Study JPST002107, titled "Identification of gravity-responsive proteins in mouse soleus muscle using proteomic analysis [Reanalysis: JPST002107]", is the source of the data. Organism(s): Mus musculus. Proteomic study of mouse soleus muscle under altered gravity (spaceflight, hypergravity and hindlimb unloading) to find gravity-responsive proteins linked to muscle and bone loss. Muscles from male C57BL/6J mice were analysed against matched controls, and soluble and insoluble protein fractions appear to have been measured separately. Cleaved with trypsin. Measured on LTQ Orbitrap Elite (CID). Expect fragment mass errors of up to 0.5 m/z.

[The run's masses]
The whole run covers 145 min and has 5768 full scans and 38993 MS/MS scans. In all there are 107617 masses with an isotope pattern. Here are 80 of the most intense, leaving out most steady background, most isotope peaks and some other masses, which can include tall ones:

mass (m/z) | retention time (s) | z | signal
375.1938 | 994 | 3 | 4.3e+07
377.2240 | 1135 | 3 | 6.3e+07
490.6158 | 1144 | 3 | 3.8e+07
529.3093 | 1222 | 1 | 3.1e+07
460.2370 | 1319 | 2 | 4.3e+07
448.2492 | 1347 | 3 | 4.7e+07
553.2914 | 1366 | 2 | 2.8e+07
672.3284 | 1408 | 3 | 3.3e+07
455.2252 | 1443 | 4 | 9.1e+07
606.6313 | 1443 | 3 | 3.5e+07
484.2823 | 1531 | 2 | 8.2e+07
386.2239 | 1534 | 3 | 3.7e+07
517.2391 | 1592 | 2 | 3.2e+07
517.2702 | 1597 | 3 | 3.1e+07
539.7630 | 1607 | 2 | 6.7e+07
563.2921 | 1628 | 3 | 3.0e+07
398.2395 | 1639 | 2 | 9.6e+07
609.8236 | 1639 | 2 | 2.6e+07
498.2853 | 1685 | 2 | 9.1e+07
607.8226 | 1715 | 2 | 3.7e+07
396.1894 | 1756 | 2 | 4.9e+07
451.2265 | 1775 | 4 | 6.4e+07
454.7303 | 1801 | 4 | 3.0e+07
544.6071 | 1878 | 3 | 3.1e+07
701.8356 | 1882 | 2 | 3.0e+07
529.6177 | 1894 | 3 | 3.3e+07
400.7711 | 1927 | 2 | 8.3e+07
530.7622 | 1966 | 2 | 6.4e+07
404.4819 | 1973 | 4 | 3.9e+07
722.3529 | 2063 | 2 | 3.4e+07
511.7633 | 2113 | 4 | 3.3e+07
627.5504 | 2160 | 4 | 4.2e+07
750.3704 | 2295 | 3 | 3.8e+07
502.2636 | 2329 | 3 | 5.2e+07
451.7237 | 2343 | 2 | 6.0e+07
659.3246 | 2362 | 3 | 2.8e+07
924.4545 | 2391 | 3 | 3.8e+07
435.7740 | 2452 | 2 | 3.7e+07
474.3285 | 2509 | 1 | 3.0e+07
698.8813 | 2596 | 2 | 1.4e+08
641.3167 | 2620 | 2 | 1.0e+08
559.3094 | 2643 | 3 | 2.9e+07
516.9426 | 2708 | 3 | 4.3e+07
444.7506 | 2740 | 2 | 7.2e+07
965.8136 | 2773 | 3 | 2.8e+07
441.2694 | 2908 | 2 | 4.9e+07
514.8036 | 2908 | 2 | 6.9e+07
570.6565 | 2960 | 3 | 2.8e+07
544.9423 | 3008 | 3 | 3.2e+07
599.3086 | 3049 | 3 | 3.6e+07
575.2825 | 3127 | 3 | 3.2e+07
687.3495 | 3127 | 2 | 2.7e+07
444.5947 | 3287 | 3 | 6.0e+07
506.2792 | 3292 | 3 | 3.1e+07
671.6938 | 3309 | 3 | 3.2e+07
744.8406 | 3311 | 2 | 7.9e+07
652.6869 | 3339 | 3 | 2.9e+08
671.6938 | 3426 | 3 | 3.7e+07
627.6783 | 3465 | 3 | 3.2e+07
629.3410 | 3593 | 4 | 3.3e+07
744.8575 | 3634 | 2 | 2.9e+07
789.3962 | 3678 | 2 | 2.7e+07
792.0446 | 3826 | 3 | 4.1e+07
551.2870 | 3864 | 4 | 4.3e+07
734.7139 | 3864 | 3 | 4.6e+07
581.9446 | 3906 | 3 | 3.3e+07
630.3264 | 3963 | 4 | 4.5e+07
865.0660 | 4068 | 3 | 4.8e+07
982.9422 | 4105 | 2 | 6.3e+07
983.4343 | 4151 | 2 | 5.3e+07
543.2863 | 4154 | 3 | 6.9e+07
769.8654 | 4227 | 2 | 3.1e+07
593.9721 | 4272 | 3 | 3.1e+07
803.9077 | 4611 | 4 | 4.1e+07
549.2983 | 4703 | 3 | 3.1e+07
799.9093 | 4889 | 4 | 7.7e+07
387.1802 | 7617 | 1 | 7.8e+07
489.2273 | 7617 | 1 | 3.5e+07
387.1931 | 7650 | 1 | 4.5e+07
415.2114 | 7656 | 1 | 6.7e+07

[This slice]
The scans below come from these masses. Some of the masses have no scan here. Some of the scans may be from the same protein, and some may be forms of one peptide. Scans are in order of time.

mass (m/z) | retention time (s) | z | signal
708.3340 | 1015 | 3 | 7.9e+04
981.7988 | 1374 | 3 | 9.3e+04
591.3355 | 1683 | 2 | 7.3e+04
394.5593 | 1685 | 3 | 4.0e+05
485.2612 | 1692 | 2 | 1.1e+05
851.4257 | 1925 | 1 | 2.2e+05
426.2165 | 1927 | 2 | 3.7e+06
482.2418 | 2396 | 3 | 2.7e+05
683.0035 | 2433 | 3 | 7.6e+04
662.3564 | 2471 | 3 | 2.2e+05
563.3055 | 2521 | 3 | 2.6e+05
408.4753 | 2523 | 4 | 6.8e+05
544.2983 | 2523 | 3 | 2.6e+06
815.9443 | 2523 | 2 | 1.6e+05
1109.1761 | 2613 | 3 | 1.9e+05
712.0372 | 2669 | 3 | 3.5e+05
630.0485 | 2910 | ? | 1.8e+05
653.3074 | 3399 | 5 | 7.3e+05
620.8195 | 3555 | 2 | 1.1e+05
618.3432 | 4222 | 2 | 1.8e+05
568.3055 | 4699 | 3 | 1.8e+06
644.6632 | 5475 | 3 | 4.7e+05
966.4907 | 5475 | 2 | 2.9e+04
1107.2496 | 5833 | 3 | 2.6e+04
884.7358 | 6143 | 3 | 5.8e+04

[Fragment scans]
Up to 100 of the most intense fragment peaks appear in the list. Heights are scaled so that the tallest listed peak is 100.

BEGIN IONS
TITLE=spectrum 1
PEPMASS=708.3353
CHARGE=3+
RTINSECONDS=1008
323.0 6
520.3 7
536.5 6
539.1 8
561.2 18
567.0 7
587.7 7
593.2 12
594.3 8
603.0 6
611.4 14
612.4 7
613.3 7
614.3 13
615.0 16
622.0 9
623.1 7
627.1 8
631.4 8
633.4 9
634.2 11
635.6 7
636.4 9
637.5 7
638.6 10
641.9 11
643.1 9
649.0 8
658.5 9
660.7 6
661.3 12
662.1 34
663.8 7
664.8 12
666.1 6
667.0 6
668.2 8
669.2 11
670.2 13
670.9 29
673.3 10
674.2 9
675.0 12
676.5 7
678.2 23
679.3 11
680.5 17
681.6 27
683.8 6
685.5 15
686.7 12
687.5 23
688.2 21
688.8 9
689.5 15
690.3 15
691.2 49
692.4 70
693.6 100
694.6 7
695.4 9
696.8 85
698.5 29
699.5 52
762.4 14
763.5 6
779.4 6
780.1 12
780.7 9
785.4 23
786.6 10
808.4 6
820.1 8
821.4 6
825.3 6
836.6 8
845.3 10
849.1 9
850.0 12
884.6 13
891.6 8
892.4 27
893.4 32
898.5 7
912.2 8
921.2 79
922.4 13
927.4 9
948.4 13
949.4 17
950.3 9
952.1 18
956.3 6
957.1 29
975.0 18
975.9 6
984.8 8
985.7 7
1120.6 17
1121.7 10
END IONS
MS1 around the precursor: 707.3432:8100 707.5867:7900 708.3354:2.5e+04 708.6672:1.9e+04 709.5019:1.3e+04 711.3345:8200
Matched peaks: 661.3 y6; 762.4 y7 +T; 948.4 y9 +GE; 780.1 y14²⁺; 808.4 y15²⁺ +G; 921.2 y17²⁺ +PQ; 949.4 y18²⁺ +G; 662.1 b8; 681.6 b14²⁺; 975.0 b20²⁺; 763.5 y7 M+1
Candidates, best first:
#1 GPAGPQGPRGDK[Carbamidomethyl]GETGEQGDR, outside chance
#2 GPAGPQGPRGD[Carbamidomethyl]KGETGEQGDR, outside chance
#3 [Carbamidomethyl]-GPAGPQGPRGDKGETGEQGDR, outside chance
Positional isomers that this scan does not fully resolve.
Source protein: Collagen alpha-1(I) chain (Col1a1, P11087), if the peptide is right

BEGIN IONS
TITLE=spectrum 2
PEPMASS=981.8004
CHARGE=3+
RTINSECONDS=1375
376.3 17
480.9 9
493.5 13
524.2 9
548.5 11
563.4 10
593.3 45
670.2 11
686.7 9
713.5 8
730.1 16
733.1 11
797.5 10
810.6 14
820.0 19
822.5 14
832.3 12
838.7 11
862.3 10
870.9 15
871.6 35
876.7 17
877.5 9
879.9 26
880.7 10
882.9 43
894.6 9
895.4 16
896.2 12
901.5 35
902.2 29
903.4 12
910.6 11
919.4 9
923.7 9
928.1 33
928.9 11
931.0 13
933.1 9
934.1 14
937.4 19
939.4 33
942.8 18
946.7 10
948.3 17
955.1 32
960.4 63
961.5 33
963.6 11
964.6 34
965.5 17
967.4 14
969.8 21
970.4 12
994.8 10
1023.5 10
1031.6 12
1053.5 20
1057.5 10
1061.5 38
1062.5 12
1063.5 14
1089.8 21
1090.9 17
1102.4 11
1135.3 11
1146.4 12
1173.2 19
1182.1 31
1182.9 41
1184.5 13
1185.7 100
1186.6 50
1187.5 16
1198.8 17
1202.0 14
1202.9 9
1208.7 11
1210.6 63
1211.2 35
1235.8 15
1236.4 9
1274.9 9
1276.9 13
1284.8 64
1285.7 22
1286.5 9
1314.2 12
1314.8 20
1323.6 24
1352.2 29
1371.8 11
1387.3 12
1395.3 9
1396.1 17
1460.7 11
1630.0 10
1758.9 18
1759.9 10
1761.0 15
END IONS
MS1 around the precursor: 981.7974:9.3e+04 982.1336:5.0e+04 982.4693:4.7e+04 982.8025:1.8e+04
Matched peaks: 376.3 y4; 548.5 y6 +GD; 960.4 y10; 1031.6 y11 +A; 1185.7 y13 +PG; 593.3 y13²⁺; 730.1 y16²⁺ +SGE; 928.1 y20²⁺; 1061.5 y23²⁺ +PP[Oxidation]G; 1182.1 y26²⁺ +PSG; 1210.6 y27²⁺ +G; 1274.9 y28²⁺ +Q; 1395.3 y31²⁺ +SGP; 524.2 b6; 822.5 b10; 1758.9 b20; 1198.8 b27²⁺; 1284.8 b29²⁺ +GD; 563.4 b7-H2O; 686.7 b16²⁺ or y15²⁺; 901.5 y30³⁺ or b11-H2O; 1314.8 b15 or y14; 1371.8 y15 or b16; 1630.0 b19 or y18; 961.5 y10 M+1; 1759.9 b20 M+1
Candidates, best first:
#1 GPSGPQGPSGPP[Oxidation]GPKGNSGEPGAP[Oxidation]GNKGDTGAK, uncertain
#2 GPSGPQGPSGPPGP[Oxidation]KGNSGEPGAP[Oxidation]GNKGDTGAK, outside chance
Positional isomers that this scan does not fully resolve.
Source protein: Collagen alpha-1(I) chain (Col1a1, P11087), if the peptide is right

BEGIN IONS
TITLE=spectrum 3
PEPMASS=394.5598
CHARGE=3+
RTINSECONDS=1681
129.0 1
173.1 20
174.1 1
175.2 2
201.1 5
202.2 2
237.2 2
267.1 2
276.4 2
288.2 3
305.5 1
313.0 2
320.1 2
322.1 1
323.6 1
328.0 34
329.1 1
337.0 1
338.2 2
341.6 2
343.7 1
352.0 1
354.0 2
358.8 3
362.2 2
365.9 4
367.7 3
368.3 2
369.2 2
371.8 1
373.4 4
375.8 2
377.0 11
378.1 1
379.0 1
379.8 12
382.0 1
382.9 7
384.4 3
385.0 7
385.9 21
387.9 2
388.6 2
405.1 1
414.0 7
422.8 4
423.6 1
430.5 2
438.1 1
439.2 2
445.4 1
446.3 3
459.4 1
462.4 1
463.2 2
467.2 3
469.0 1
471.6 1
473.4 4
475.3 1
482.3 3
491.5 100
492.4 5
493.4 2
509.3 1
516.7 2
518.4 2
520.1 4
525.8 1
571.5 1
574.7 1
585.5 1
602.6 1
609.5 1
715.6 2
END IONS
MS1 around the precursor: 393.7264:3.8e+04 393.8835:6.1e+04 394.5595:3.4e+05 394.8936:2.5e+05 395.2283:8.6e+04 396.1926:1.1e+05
Matched peaks: 473.4 y4; 422.8 y7²⁺ +ELE; 491.5 y8²⁺ +H; 328.0 y8³⁺; 201.1 b2 +LS; 467.2 b4 +HE; 320.1 b3-H2O; 173.1 a2
Candidates, best first:
#1 LSHELELRGK, secure
Source protein: Spectrin beta chain (Sptbn2, Q68FG2)

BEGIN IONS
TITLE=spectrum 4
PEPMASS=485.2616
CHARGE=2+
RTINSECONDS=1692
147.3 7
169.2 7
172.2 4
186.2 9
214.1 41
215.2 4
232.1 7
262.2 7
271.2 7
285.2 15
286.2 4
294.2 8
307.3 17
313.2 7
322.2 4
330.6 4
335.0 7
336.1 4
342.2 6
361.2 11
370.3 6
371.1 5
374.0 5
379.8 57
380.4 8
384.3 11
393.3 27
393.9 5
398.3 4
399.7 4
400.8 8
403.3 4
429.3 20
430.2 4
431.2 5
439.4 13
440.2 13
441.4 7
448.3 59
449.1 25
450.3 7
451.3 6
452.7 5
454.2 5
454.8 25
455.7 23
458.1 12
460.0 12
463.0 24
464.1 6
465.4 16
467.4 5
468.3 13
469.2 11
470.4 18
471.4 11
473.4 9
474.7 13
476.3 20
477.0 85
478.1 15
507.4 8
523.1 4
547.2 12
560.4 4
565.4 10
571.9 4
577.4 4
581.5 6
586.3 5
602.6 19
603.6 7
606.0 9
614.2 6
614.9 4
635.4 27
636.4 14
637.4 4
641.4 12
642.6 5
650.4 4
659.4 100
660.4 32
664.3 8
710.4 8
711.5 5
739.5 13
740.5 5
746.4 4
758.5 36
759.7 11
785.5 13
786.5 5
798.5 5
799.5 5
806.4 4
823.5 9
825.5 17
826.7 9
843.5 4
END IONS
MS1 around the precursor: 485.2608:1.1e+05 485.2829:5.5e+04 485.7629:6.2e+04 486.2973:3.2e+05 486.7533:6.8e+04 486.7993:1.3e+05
Matched peaks: 147.3 y1 +K; 294.2 y2 +F; 393.3 y3 +V; 507.4 y4 +N; 635.4 y5 +K; 798.5 y6 +Y; 172.2 b1 +[Carbamidomethyl]-N; 335.0 b2 +Y; 577.4 b4 +KN; 823.5 b6 +VF; 659.4 b5-NH3; 806.4 b6-NH3; 307.3 a2; 476.3 p-H2O²⁺; 636.4 y5 M+1; 660.4 b5-NH3 M+1
Candidates, best first:
#1 [Carbamidomethyl]-NYKNVFK, favoured
Source protein: Calsequestrin-1 (Casq1, O09165), if the peptide is right

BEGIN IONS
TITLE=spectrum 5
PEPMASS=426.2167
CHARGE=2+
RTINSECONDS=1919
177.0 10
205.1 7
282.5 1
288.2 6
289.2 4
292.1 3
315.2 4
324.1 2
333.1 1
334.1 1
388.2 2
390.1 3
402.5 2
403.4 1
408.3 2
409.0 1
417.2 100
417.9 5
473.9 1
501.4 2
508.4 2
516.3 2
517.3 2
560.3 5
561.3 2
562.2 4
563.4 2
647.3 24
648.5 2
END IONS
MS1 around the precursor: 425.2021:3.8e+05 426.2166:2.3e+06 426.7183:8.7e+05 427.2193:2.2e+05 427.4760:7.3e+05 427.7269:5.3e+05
Matched peaks: 560.3 y6; 647.3 y7 +S; 205.1 b2 +GF; 292.1 b3 +S; 177.0 a2; 417.2 p-H2O²⁺; 561.3 y6 M+1; 648.5 y7 M+1
Candidates, best first:
#1 GFSGLDGAK, probable
Source protein: Collagen alpha-1(I) chain (Col1a1, P11087)

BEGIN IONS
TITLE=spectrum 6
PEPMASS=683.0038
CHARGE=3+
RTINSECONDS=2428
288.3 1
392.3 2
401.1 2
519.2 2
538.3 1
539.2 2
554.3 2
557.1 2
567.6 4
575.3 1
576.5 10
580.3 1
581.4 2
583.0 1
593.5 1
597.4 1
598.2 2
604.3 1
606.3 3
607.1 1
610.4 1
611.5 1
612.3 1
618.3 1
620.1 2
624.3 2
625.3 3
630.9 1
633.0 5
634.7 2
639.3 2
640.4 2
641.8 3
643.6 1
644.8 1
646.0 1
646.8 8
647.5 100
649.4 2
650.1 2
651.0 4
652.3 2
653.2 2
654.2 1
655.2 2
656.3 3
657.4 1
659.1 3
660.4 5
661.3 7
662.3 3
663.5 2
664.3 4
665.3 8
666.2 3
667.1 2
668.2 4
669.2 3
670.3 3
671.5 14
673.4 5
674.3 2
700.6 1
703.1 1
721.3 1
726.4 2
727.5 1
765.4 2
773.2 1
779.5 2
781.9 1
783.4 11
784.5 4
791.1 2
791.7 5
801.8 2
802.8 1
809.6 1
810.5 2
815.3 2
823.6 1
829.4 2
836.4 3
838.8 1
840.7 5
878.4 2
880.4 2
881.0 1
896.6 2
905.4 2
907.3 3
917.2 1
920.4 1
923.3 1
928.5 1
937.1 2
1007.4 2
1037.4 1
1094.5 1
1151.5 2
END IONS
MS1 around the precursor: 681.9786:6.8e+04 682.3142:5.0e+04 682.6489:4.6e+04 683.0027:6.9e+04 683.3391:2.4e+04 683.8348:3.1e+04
Matched peaks: 625.3 y5; 726.4 y6 +T; 783.4 y7 +G; 606.3 y11²⁺; 836.4 b7; 519.2 b9²⁺ +SN; 1151.5 b10 +N; 576.5 b10²⁺; 633.0 b11²⁺ +L; 661.3 b12²⁺ +G; 937.1 b17²⁺; 727.5 y6 M+1; 784.5 y7 M+1
Candidates, best first:
#1 [Carbamidomethyl]-AGSRYEDSNNLGTSHLLR, uncertain
Source protein: Cytochrome b-c1 complex subunit 2, mitochondrial (Uqcrc2, Q9DB77), if the peptide is right

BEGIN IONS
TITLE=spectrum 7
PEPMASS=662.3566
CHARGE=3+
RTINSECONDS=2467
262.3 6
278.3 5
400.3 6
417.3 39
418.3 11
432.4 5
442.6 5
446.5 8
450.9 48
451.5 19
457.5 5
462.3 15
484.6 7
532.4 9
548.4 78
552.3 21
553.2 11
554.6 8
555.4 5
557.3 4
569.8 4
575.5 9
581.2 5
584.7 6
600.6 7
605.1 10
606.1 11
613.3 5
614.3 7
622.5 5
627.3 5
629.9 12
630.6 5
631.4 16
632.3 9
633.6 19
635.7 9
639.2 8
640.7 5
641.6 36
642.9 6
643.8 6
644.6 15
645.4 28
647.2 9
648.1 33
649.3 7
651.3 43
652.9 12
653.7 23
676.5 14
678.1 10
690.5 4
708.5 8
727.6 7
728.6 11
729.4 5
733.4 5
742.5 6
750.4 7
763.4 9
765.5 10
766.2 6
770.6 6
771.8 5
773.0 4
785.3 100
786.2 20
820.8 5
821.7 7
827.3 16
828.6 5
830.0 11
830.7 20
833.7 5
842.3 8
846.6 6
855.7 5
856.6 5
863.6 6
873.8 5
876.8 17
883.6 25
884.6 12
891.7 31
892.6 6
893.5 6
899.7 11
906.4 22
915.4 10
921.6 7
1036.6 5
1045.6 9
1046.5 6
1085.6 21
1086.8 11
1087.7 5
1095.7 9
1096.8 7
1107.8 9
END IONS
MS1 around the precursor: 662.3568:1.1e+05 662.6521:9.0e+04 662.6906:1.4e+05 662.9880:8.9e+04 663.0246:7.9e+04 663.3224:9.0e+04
Matched peaks: 417.3 y3 +NQR; 532.4 y4 +D; 631.4 y5 +V; 450.9 y7²⁺ +LR; 622.5 y10²⁺ +LTE; 708.5 y12²⁺ +AT; 765.5 y13²⁺ +N; 830.0 y14²⁺ +E; 606.1 y15³⁺ +R; 641.6 b6; 742.5 b7 +T; 1085.6 b10 +LTE; 678.1 b12²⁺ +LR; 727.6 b13²⁺ +V; 785.3 b14²⁺ +D; 906.4 b16²⁺ +NQ; 883.6 y7-NH3; 552.3 b5-H2O; 418.3 y3 M+1; 632.3 y5 M+1; 884.6 y7-NH3 M+1; 1086.8 b10 M+1
Candidates, best first:
#1 AVRENATLTELRVDNQR, secure
Source protein: Tropomodulin-4 (Tmod4, Q9JLH8)

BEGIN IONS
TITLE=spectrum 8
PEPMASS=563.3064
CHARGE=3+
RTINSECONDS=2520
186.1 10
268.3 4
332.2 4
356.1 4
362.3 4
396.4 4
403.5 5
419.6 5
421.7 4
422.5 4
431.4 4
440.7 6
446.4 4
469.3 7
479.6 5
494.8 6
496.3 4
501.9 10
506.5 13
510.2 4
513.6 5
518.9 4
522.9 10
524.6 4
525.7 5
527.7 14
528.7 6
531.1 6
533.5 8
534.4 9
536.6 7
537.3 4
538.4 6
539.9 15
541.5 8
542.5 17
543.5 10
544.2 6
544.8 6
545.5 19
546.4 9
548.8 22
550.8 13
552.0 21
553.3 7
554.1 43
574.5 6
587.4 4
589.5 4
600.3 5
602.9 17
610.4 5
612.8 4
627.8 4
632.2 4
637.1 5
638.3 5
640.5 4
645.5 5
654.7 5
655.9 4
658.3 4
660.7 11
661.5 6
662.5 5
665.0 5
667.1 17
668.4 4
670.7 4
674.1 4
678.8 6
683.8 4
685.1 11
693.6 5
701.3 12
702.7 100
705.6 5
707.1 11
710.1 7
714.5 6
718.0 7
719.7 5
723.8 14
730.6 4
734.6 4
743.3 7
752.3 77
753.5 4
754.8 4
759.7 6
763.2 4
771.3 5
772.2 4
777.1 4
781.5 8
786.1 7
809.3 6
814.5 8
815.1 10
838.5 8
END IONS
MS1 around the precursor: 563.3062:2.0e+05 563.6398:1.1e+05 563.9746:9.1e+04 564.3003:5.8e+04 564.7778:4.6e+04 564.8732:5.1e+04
Matched peaks: 332.2 y2 +K[Carbamidomethyl]K; 554.1 y9²⁺; 602.9 y10²⁺ +P; 667.1 y11²⁺ +K; 702.7 y12²⁺ +A; 752.3 y13²⁺ +V; 501.9 y13³⁺; 539.9 y14³⁺ +N; 186.1 b2 +AN; 638.3 b7; 545.5 y9-H2O²⁺
Candidates, best first:
#1 ANVAKPGLVDDFEK[Carbamidomethyl]K, favoured
Source protein: ATP synthase peripheral stalk subunit d, mitochondrial (Atp5pd, Q9DCX2), if the peptide is right

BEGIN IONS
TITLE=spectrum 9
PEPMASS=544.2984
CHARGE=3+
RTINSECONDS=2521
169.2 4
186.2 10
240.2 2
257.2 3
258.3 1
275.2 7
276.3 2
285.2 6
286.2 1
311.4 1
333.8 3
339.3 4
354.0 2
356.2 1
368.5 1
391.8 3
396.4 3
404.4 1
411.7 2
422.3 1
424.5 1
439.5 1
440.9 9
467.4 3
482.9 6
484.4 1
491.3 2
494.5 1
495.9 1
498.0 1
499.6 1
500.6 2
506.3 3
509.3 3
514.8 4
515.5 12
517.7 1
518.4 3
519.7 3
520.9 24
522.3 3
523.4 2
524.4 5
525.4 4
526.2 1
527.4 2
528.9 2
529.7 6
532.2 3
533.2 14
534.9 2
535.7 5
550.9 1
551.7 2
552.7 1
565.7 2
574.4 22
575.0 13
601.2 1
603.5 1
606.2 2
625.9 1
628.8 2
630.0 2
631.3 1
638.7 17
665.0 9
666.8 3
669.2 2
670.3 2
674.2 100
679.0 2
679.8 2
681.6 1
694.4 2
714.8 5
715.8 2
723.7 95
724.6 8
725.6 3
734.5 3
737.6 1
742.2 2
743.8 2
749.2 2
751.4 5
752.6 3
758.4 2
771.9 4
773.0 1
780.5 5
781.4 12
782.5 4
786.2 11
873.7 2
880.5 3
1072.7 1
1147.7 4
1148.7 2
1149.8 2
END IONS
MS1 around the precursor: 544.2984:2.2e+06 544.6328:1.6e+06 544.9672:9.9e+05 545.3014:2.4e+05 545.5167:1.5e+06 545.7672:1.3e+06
Matched peaks: 275.2 y2 +KK; 333.8 y5²⁺ +DFE; 781.4 y6 +D; 880.5 y7 +V; 440.9 y7²⁺; 1147.7 y10 +PGL; 574.4 y10²⁺; 638.7 y11²⁺ +K; 674.2 y12²⁺ +A; 723.7 y13²⁺ +V; 780.5 y14²⁺ +N; 520.9 y14³⁺; 186.2 b2 +AN; 285.2 b3 +V; 751.4 b8; 665.0 y12-H2O²⁺; 169.2 b2-NH3; 339.3 b4-NH3; 467.4 b5-NH3; 782.5 y6 M+1; 1148.7 y10 M+1
Candidates, best first:
#1 ANVAKPGLVDDFEKK, secure
Source protein: ATP synthase peripheral stalk subunit d, mitochondrial (Atp5pd, Q9DCX2)

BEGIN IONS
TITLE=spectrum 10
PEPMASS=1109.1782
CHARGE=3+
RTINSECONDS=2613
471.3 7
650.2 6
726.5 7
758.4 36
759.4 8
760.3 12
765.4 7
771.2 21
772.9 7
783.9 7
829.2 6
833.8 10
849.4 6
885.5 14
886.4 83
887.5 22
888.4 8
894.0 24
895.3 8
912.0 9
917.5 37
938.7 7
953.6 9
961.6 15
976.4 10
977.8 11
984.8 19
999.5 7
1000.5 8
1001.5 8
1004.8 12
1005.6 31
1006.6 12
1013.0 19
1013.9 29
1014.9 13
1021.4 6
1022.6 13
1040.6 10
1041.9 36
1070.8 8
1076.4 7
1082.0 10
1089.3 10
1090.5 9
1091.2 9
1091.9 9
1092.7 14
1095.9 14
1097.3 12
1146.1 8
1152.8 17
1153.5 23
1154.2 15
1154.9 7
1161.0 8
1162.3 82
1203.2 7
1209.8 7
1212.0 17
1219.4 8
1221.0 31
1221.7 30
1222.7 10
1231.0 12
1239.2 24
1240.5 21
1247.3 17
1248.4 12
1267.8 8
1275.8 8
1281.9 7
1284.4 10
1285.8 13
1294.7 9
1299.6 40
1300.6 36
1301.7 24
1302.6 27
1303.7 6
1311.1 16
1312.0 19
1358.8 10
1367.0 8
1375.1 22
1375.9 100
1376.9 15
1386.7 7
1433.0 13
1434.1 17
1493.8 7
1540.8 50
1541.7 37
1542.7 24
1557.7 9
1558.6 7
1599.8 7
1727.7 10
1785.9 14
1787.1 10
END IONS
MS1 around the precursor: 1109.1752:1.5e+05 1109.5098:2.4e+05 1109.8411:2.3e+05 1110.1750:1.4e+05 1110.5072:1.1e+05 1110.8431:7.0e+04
Matched peaks: 758.4 y7; 886.4 y9 +GA; 1000.5 y10 +N; 1299.6 y13 +P[Oxidation]GE; 1386.7 y14 +S; 984.8 y20²⁺; 1013.0 y21²⁺ +G; 1097.3 y23²⁺ +PA; 1161.0 y25²⁺ +AG; 1247.3 y27²⁺ +GD; 1311.1 y28²⁺ +K; 1375.1 y30²⁺ +GA; 917.5 y30³⁺; 1005.6 b11; 1076.4 b12 +A; 1358.8 b16; 885.5 b20²⁺; 1013.9 b23²⁺ +P[Oxidation]GS; 1070.8 b24²⁺ +P[Oxidation]; 1221.0 b27²⁺ +GEN; 1209.8 y26-H2O²⁺; 961.6 b22-H2O²⁺; 1275.8 b29-H2O²⁺; 759.4 y7 M+1; 887.5 y9 M+1; 1006.6 b11 M+1; 1300.6 y13 M+1
Candidates, best first:
#1 GFSGLDGAKGDAGPAGPKGEP[Oxidation]GSP[Oxidation]GENGAP[Oxidation]GQMGPR, uncertain
#2 GFSGLDGAKGDAGPAGP[Oxidation]KGEPGSP[Oxidation]GENGAP[Oxidation]GQMGPR, outside chance
#3 GFSGLDGAKGDAGPAGPKGEP[Oxidation]GSP[Oxidation]GENGAPGQM[Oxidation]GPR, outside chance
Positional isomers that this scan does not fully resolve.
Source protein: Collagen alpha-1(I) chain (Col1a1, P11087), if the peptide is right

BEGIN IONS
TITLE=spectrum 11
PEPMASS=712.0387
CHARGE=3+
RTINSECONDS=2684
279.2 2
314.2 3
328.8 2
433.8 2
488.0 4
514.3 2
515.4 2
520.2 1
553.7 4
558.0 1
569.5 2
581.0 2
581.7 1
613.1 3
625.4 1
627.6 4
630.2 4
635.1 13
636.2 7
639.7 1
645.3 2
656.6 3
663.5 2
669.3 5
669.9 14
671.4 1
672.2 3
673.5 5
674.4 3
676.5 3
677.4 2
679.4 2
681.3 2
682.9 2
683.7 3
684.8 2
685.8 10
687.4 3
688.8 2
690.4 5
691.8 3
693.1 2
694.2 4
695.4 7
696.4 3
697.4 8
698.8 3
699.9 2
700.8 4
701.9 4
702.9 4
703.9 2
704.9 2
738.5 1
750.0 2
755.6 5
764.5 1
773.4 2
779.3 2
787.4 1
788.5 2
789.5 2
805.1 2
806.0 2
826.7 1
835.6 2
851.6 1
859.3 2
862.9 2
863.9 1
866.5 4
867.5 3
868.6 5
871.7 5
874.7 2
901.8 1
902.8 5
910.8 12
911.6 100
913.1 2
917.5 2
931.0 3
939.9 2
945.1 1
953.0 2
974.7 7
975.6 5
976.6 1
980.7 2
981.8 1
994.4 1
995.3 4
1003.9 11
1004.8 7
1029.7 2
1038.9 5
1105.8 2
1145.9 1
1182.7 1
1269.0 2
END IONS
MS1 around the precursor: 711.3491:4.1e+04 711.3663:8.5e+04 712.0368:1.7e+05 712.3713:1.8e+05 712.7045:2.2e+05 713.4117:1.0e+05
Matched peaks: 673.5 y5; 788.5 y6 +D; 917.5 y7 +E; 635.1 y10²⁺ +YMG; 806.0 y13²⁺ +NID; 910.8 y15²⁺ +PL; 1003.9 y16²⁺ +K[Carbamidomethyl]; 314.2 b2 +KK[Carbamidomethyl]; 866.5 b7; 581.0 b9²⁺ +YM; 789.5 y6 M+1
Candidates, best first:
#1 KK[Carbamidomethyl]PLNIDYMGEDQLREK, uncertain
#2 K[Carbamidomethyl]KPLNIDYMGEDQLREK, outside chance
#3 [Carbamidomethyl]-KKPLNIDYMGEDQLREK, outside chance
Positional isomers that this scan does not fully resolve.
Source protein: Troponin T, slow skeletal muscle (Tnnt1, O88346), if the peptide is right

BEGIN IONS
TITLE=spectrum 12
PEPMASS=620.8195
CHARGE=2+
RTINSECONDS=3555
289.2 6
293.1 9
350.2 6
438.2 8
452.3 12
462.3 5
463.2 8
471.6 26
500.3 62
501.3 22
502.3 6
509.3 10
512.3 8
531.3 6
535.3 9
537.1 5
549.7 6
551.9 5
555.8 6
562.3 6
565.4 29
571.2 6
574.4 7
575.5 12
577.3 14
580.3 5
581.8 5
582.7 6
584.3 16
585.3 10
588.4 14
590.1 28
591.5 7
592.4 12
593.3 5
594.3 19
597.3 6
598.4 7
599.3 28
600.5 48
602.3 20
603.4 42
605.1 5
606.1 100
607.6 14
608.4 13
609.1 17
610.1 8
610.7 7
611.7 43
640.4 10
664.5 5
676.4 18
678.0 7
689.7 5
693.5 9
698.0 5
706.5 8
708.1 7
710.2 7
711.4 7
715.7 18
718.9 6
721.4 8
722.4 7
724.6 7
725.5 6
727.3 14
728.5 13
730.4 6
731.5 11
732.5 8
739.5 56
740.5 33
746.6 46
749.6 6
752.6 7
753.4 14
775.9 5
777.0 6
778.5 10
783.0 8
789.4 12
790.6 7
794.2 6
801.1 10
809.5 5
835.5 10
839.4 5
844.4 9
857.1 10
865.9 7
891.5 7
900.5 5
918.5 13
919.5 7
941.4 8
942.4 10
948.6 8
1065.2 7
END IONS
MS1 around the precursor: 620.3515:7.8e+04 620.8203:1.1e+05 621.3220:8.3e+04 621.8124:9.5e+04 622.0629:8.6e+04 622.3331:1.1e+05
Matched peaks: 289.2 y2 +NR; 452.3 y3 +Y; 565.4 y4 +L; 664.5 y5 +V; 778.5 y6 +N; 891.5 y7 +I; 350.2 b2 +[Carbamidomethyl]-YE; 463.2 b3 +I; 577.3 b4 +N; 676.4 b5 +V; 789.4 b6 +L; 611.7 p-H2O²⁺; 790.6 b6 M+1
Candidates, best first:
#1 [Carbamidomethyl]-YEINVLYNR, uncertain
Source protein: Troponin T, slow skeletal muscle (Tnnt1, O88346), if the peptide is right

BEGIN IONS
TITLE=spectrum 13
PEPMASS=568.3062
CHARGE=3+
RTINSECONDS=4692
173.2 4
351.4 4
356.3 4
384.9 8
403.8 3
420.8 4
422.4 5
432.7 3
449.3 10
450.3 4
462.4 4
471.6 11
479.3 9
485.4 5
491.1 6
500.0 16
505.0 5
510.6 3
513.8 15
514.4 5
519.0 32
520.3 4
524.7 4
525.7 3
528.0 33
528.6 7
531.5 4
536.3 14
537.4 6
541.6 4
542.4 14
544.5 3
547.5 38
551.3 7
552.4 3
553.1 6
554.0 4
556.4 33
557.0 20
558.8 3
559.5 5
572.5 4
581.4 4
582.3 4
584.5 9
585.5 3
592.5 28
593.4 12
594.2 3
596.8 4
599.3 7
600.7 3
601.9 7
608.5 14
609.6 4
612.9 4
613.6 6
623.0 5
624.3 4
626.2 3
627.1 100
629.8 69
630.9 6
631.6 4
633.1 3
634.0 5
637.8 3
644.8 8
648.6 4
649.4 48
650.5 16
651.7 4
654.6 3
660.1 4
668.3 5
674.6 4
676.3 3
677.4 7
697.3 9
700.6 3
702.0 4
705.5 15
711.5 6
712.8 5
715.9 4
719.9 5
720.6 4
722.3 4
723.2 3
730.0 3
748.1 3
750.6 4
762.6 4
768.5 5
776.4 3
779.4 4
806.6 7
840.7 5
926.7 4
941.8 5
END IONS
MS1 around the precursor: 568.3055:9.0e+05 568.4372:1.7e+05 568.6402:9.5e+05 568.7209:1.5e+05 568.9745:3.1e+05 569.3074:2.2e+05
Matched peaks: none made
Candidates, best first: none found

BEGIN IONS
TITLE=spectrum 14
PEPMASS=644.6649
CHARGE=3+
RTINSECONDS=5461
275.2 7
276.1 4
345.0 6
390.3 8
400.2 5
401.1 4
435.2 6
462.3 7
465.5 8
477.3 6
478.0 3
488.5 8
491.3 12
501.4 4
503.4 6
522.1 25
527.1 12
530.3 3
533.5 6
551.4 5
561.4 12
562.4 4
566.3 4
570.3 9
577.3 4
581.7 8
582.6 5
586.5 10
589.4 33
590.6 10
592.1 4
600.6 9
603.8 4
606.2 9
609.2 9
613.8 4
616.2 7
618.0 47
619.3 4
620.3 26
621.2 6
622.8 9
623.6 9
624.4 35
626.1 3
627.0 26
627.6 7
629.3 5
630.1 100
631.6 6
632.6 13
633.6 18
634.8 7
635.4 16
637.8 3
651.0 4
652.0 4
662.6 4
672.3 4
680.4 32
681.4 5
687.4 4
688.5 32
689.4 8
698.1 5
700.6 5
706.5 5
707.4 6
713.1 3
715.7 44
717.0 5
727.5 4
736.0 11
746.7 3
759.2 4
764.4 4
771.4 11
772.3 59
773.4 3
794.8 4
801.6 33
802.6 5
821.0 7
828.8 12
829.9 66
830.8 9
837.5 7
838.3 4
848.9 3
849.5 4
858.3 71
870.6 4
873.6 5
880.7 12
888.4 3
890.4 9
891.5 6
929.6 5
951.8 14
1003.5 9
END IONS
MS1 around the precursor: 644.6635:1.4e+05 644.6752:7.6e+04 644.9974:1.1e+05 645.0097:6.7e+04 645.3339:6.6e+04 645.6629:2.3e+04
Matched peaks: 488.5 y4; 589.4 y5 +T; 688.5 y6 +V; 801.6 y7 +I; 929.6 y8 +K; 522.1 y9²⁺ +L; 586.5 y10²⁺ +E; 715.7 y12²⁺ +EE; 772.3 y13²⁺ +L; 829.9 y14²⁺ +D; 858.3 y15²⁺ +G; 275.2 b2 +[Carbamidomethyl]-C[Carbamidomethyl]G; 390.3 b3 +D; 503.4 b4 +L; 890.4 b7 +EEE; 1003.5 b8 +L; 622.8 b10²⁺ +KI; 590.6 y5 M+1; 689.4 y6 M+1; 802.6 y7 M+1; 891.5 b7 M+1
Candidates, best first:
#1 [Carbamidomethyl]-C[Carbamidomethyl]GDLEEELKIVTNNLK, probable
Source protein: Tropomyosin beta chain (Tpm2, P58774)

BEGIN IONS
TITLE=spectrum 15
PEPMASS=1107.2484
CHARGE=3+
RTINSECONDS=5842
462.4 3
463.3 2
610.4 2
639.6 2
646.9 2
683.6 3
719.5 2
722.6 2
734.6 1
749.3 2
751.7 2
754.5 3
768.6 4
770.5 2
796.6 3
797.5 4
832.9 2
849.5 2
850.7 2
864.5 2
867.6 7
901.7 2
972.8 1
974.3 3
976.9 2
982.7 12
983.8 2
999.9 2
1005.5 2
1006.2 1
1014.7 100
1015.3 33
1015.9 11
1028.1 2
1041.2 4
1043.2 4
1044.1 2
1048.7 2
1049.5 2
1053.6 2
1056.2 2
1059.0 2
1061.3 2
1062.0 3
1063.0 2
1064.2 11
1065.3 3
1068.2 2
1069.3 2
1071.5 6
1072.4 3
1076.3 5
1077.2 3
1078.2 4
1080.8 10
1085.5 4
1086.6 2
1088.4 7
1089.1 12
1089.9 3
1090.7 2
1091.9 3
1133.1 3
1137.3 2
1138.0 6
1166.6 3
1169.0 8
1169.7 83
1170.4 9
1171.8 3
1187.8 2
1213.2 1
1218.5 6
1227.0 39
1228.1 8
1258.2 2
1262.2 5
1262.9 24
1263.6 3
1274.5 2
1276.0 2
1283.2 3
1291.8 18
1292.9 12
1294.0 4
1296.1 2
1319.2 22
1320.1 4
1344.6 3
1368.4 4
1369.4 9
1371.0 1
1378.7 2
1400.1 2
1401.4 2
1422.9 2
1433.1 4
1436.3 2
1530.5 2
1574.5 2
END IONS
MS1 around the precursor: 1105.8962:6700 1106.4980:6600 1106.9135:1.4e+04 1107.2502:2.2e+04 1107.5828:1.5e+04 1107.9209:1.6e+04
Matched peaks: 462.4 y4; 1014.7 y17²⁺; 1169.7 y20²⁺ +PLV; 1227.0 y21²⁺ +D; 1262.9 y22²⁺ +A; 1319.2 y23²⁺ +L; 683.6 b6; 796.6 b7 +L; 867.6 b8 +A; 982.7 b9 +D; 1291.8 b12 +PLV; 864.5 b16²⁺; 983.8 b9 M+1; 1292.9 b12 M+1
Candidates, best first:
#1 LVNQEVLADPLVPPQ[Deamidated]LTIKDFYM[Oxidation]TDSISR, outside chance
#2 LVNQEVLADPLVPPQLTIKDFYM[Oxidation]TDSISR selected as M+1, outside chance
Deamidation and a 13C precursor both add about 1 Da.
Source protein: NADH-ubiquinone oxidoreductase 75 kDa subunit, mitochondrial (Ndufs1, Q91VD9), if the peptide is right

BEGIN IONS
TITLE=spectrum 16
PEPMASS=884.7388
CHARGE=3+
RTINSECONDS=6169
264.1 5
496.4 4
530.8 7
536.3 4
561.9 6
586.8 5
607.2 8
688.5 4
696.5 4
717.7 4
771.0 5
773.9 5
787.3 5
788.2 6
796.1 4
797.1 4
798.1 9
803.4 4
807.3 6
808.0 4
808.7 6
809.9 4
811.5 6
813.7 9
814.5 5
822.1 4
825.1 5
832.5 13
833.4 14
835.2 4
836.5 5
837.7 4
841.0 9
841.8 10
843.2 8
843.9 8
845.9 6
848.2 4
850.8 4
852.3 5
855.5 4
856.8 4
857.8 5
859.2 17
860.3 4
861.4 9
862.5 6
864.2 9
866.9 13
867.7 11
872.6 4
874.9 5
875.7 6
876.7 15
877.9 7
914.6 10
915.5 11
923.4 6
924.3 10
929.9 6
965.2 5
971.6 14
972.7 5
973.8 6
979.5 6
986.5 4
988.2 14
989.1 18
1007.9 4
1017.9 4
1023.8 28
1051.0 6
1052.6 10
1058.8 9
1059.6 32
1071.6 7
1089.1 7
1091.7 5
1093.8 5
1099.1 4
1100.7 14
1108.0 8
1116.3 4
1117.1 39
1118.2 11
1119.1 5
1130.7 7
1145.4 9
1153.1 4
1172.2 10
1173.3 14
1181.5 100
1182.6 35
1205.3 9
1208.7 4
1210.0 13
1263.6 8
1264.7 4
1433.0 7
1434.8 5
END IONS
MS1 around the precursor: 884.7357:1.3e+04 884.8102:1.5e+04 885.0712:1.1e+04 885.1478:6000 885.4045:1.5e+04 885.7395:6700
Matched peaks: 1059.6 y9; 859.2 y14²⁺; 923.4 y15²⁺ +E; 988.2 y16²⁺ +E; 1023.8 y17²⁺ +A; 1058.8 y18²⁺ +A; 1181.5 y20²⁺ +ED; 536.3 b4; 607.2 b5 +A; 807.3 b7 +AE; 845.9 b14²⁺; 1210.0 b20²⁺; 914.6 y15-H2O²⁺; 264.1 a2
Candidates, best first:
#1 [Carbamidomethyl]-AYEDAAEEFHPYIPFFATFDSK, favoured
Source protein: Calsequestrin-1 (Casq1, O09165), if the peptide is right

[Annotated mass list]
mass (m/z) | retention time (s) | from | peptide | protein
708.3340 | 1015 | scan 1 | GPAGPQGPRGDK[Carbamidomethyl]GETGEQGDR (only a guess) | Col1a1, if the peptide is right
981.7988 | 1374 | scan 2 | GPSGPQGPSGPP[Oxidation]GPKGNSGEPGAP[Oxidation]GNKGDTGAK (uncertain) | Col1a1, if the peptide is right
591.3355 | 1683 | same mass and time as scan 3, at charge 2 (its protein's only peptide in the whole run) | LSHELELRGK | Sptbn2 (rests on one peptide)
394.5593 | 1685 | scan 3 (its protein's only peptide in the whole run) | LSHELELRGK | Sptbn2 (rests on one peptide)
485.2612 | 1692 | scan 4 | [Carbamidomethyl]-NYKNVFK (uncertain) | Casq1, if the peptide is right
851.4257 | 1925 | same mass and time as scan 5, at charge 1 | GFSGLDGAK | Col1a1
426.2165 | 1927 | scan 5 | GFSGLDGAK | Col1a1
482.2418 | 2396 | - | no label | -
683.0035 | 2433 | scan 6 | [Carbamidomethyl]-AGSRYEDSNNLGTSHLLR (uncertain) | Uqcrc2, if the peptide is right
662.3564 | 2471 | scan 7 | AVRENATLTELRVDNQR | Tmod4
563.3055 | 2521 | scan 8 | ANVAKPGLVDDFEK[Carbamidomethyl]K (uncertain) | Atp5pd, if the peptide is right
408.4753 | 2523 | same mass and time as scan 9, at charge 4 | ANVAKPGLVDDFEKK | Atp5pd
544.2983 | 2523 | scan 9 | ANVAKPGLVDDFEKK | Atp5pd
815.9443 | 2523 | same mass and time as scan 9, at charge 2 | ANVAKPGLVDDFEKK | Atp5pd
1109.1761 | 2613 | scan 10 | GFSGLDGAKGDAGPAGPKGEP[Oxidation]GSP[Oxidation]GENGAP[Oxidation]GQMGPR (only a guess) | Col1a1, if the peptide is right
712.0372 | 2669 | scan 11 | KK[Carbamidomethyl]PLNIDYMGEDQLREK (only a guess) | Tnnt1, if the peptide is right
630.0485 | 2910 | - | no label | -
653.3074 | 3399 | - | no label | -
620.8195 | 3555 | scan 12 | [Carbamidomethyl]-YEINVLYNR (only a guess) | Tnnt1, if the peptide is right
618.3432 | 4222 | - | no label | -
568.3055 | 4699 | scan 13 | no label | -
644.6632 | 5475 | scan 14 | [Carbamidomethyl]-C[Carbamidomethyl]GDLEEELKIVTNNLK | Tpm2
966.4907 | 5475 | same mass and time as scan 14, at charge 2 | [Carbamidomethyl]-C[Carbamidomethyl]GDLEEELKIVTNNLK | Tpm2
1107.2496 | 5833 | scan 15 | LVNQEVLADPLVPPQ[Deamidated]LTIKDFYM[Oxidation]TDSISR (only a guess) | Ndufs1, if the peptide is right
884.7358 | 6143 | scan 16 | [Carbamidomethyl]-AYEDAAEEFHPYIPFFATFDSK (uncertain) | Casq1, if the peptide is right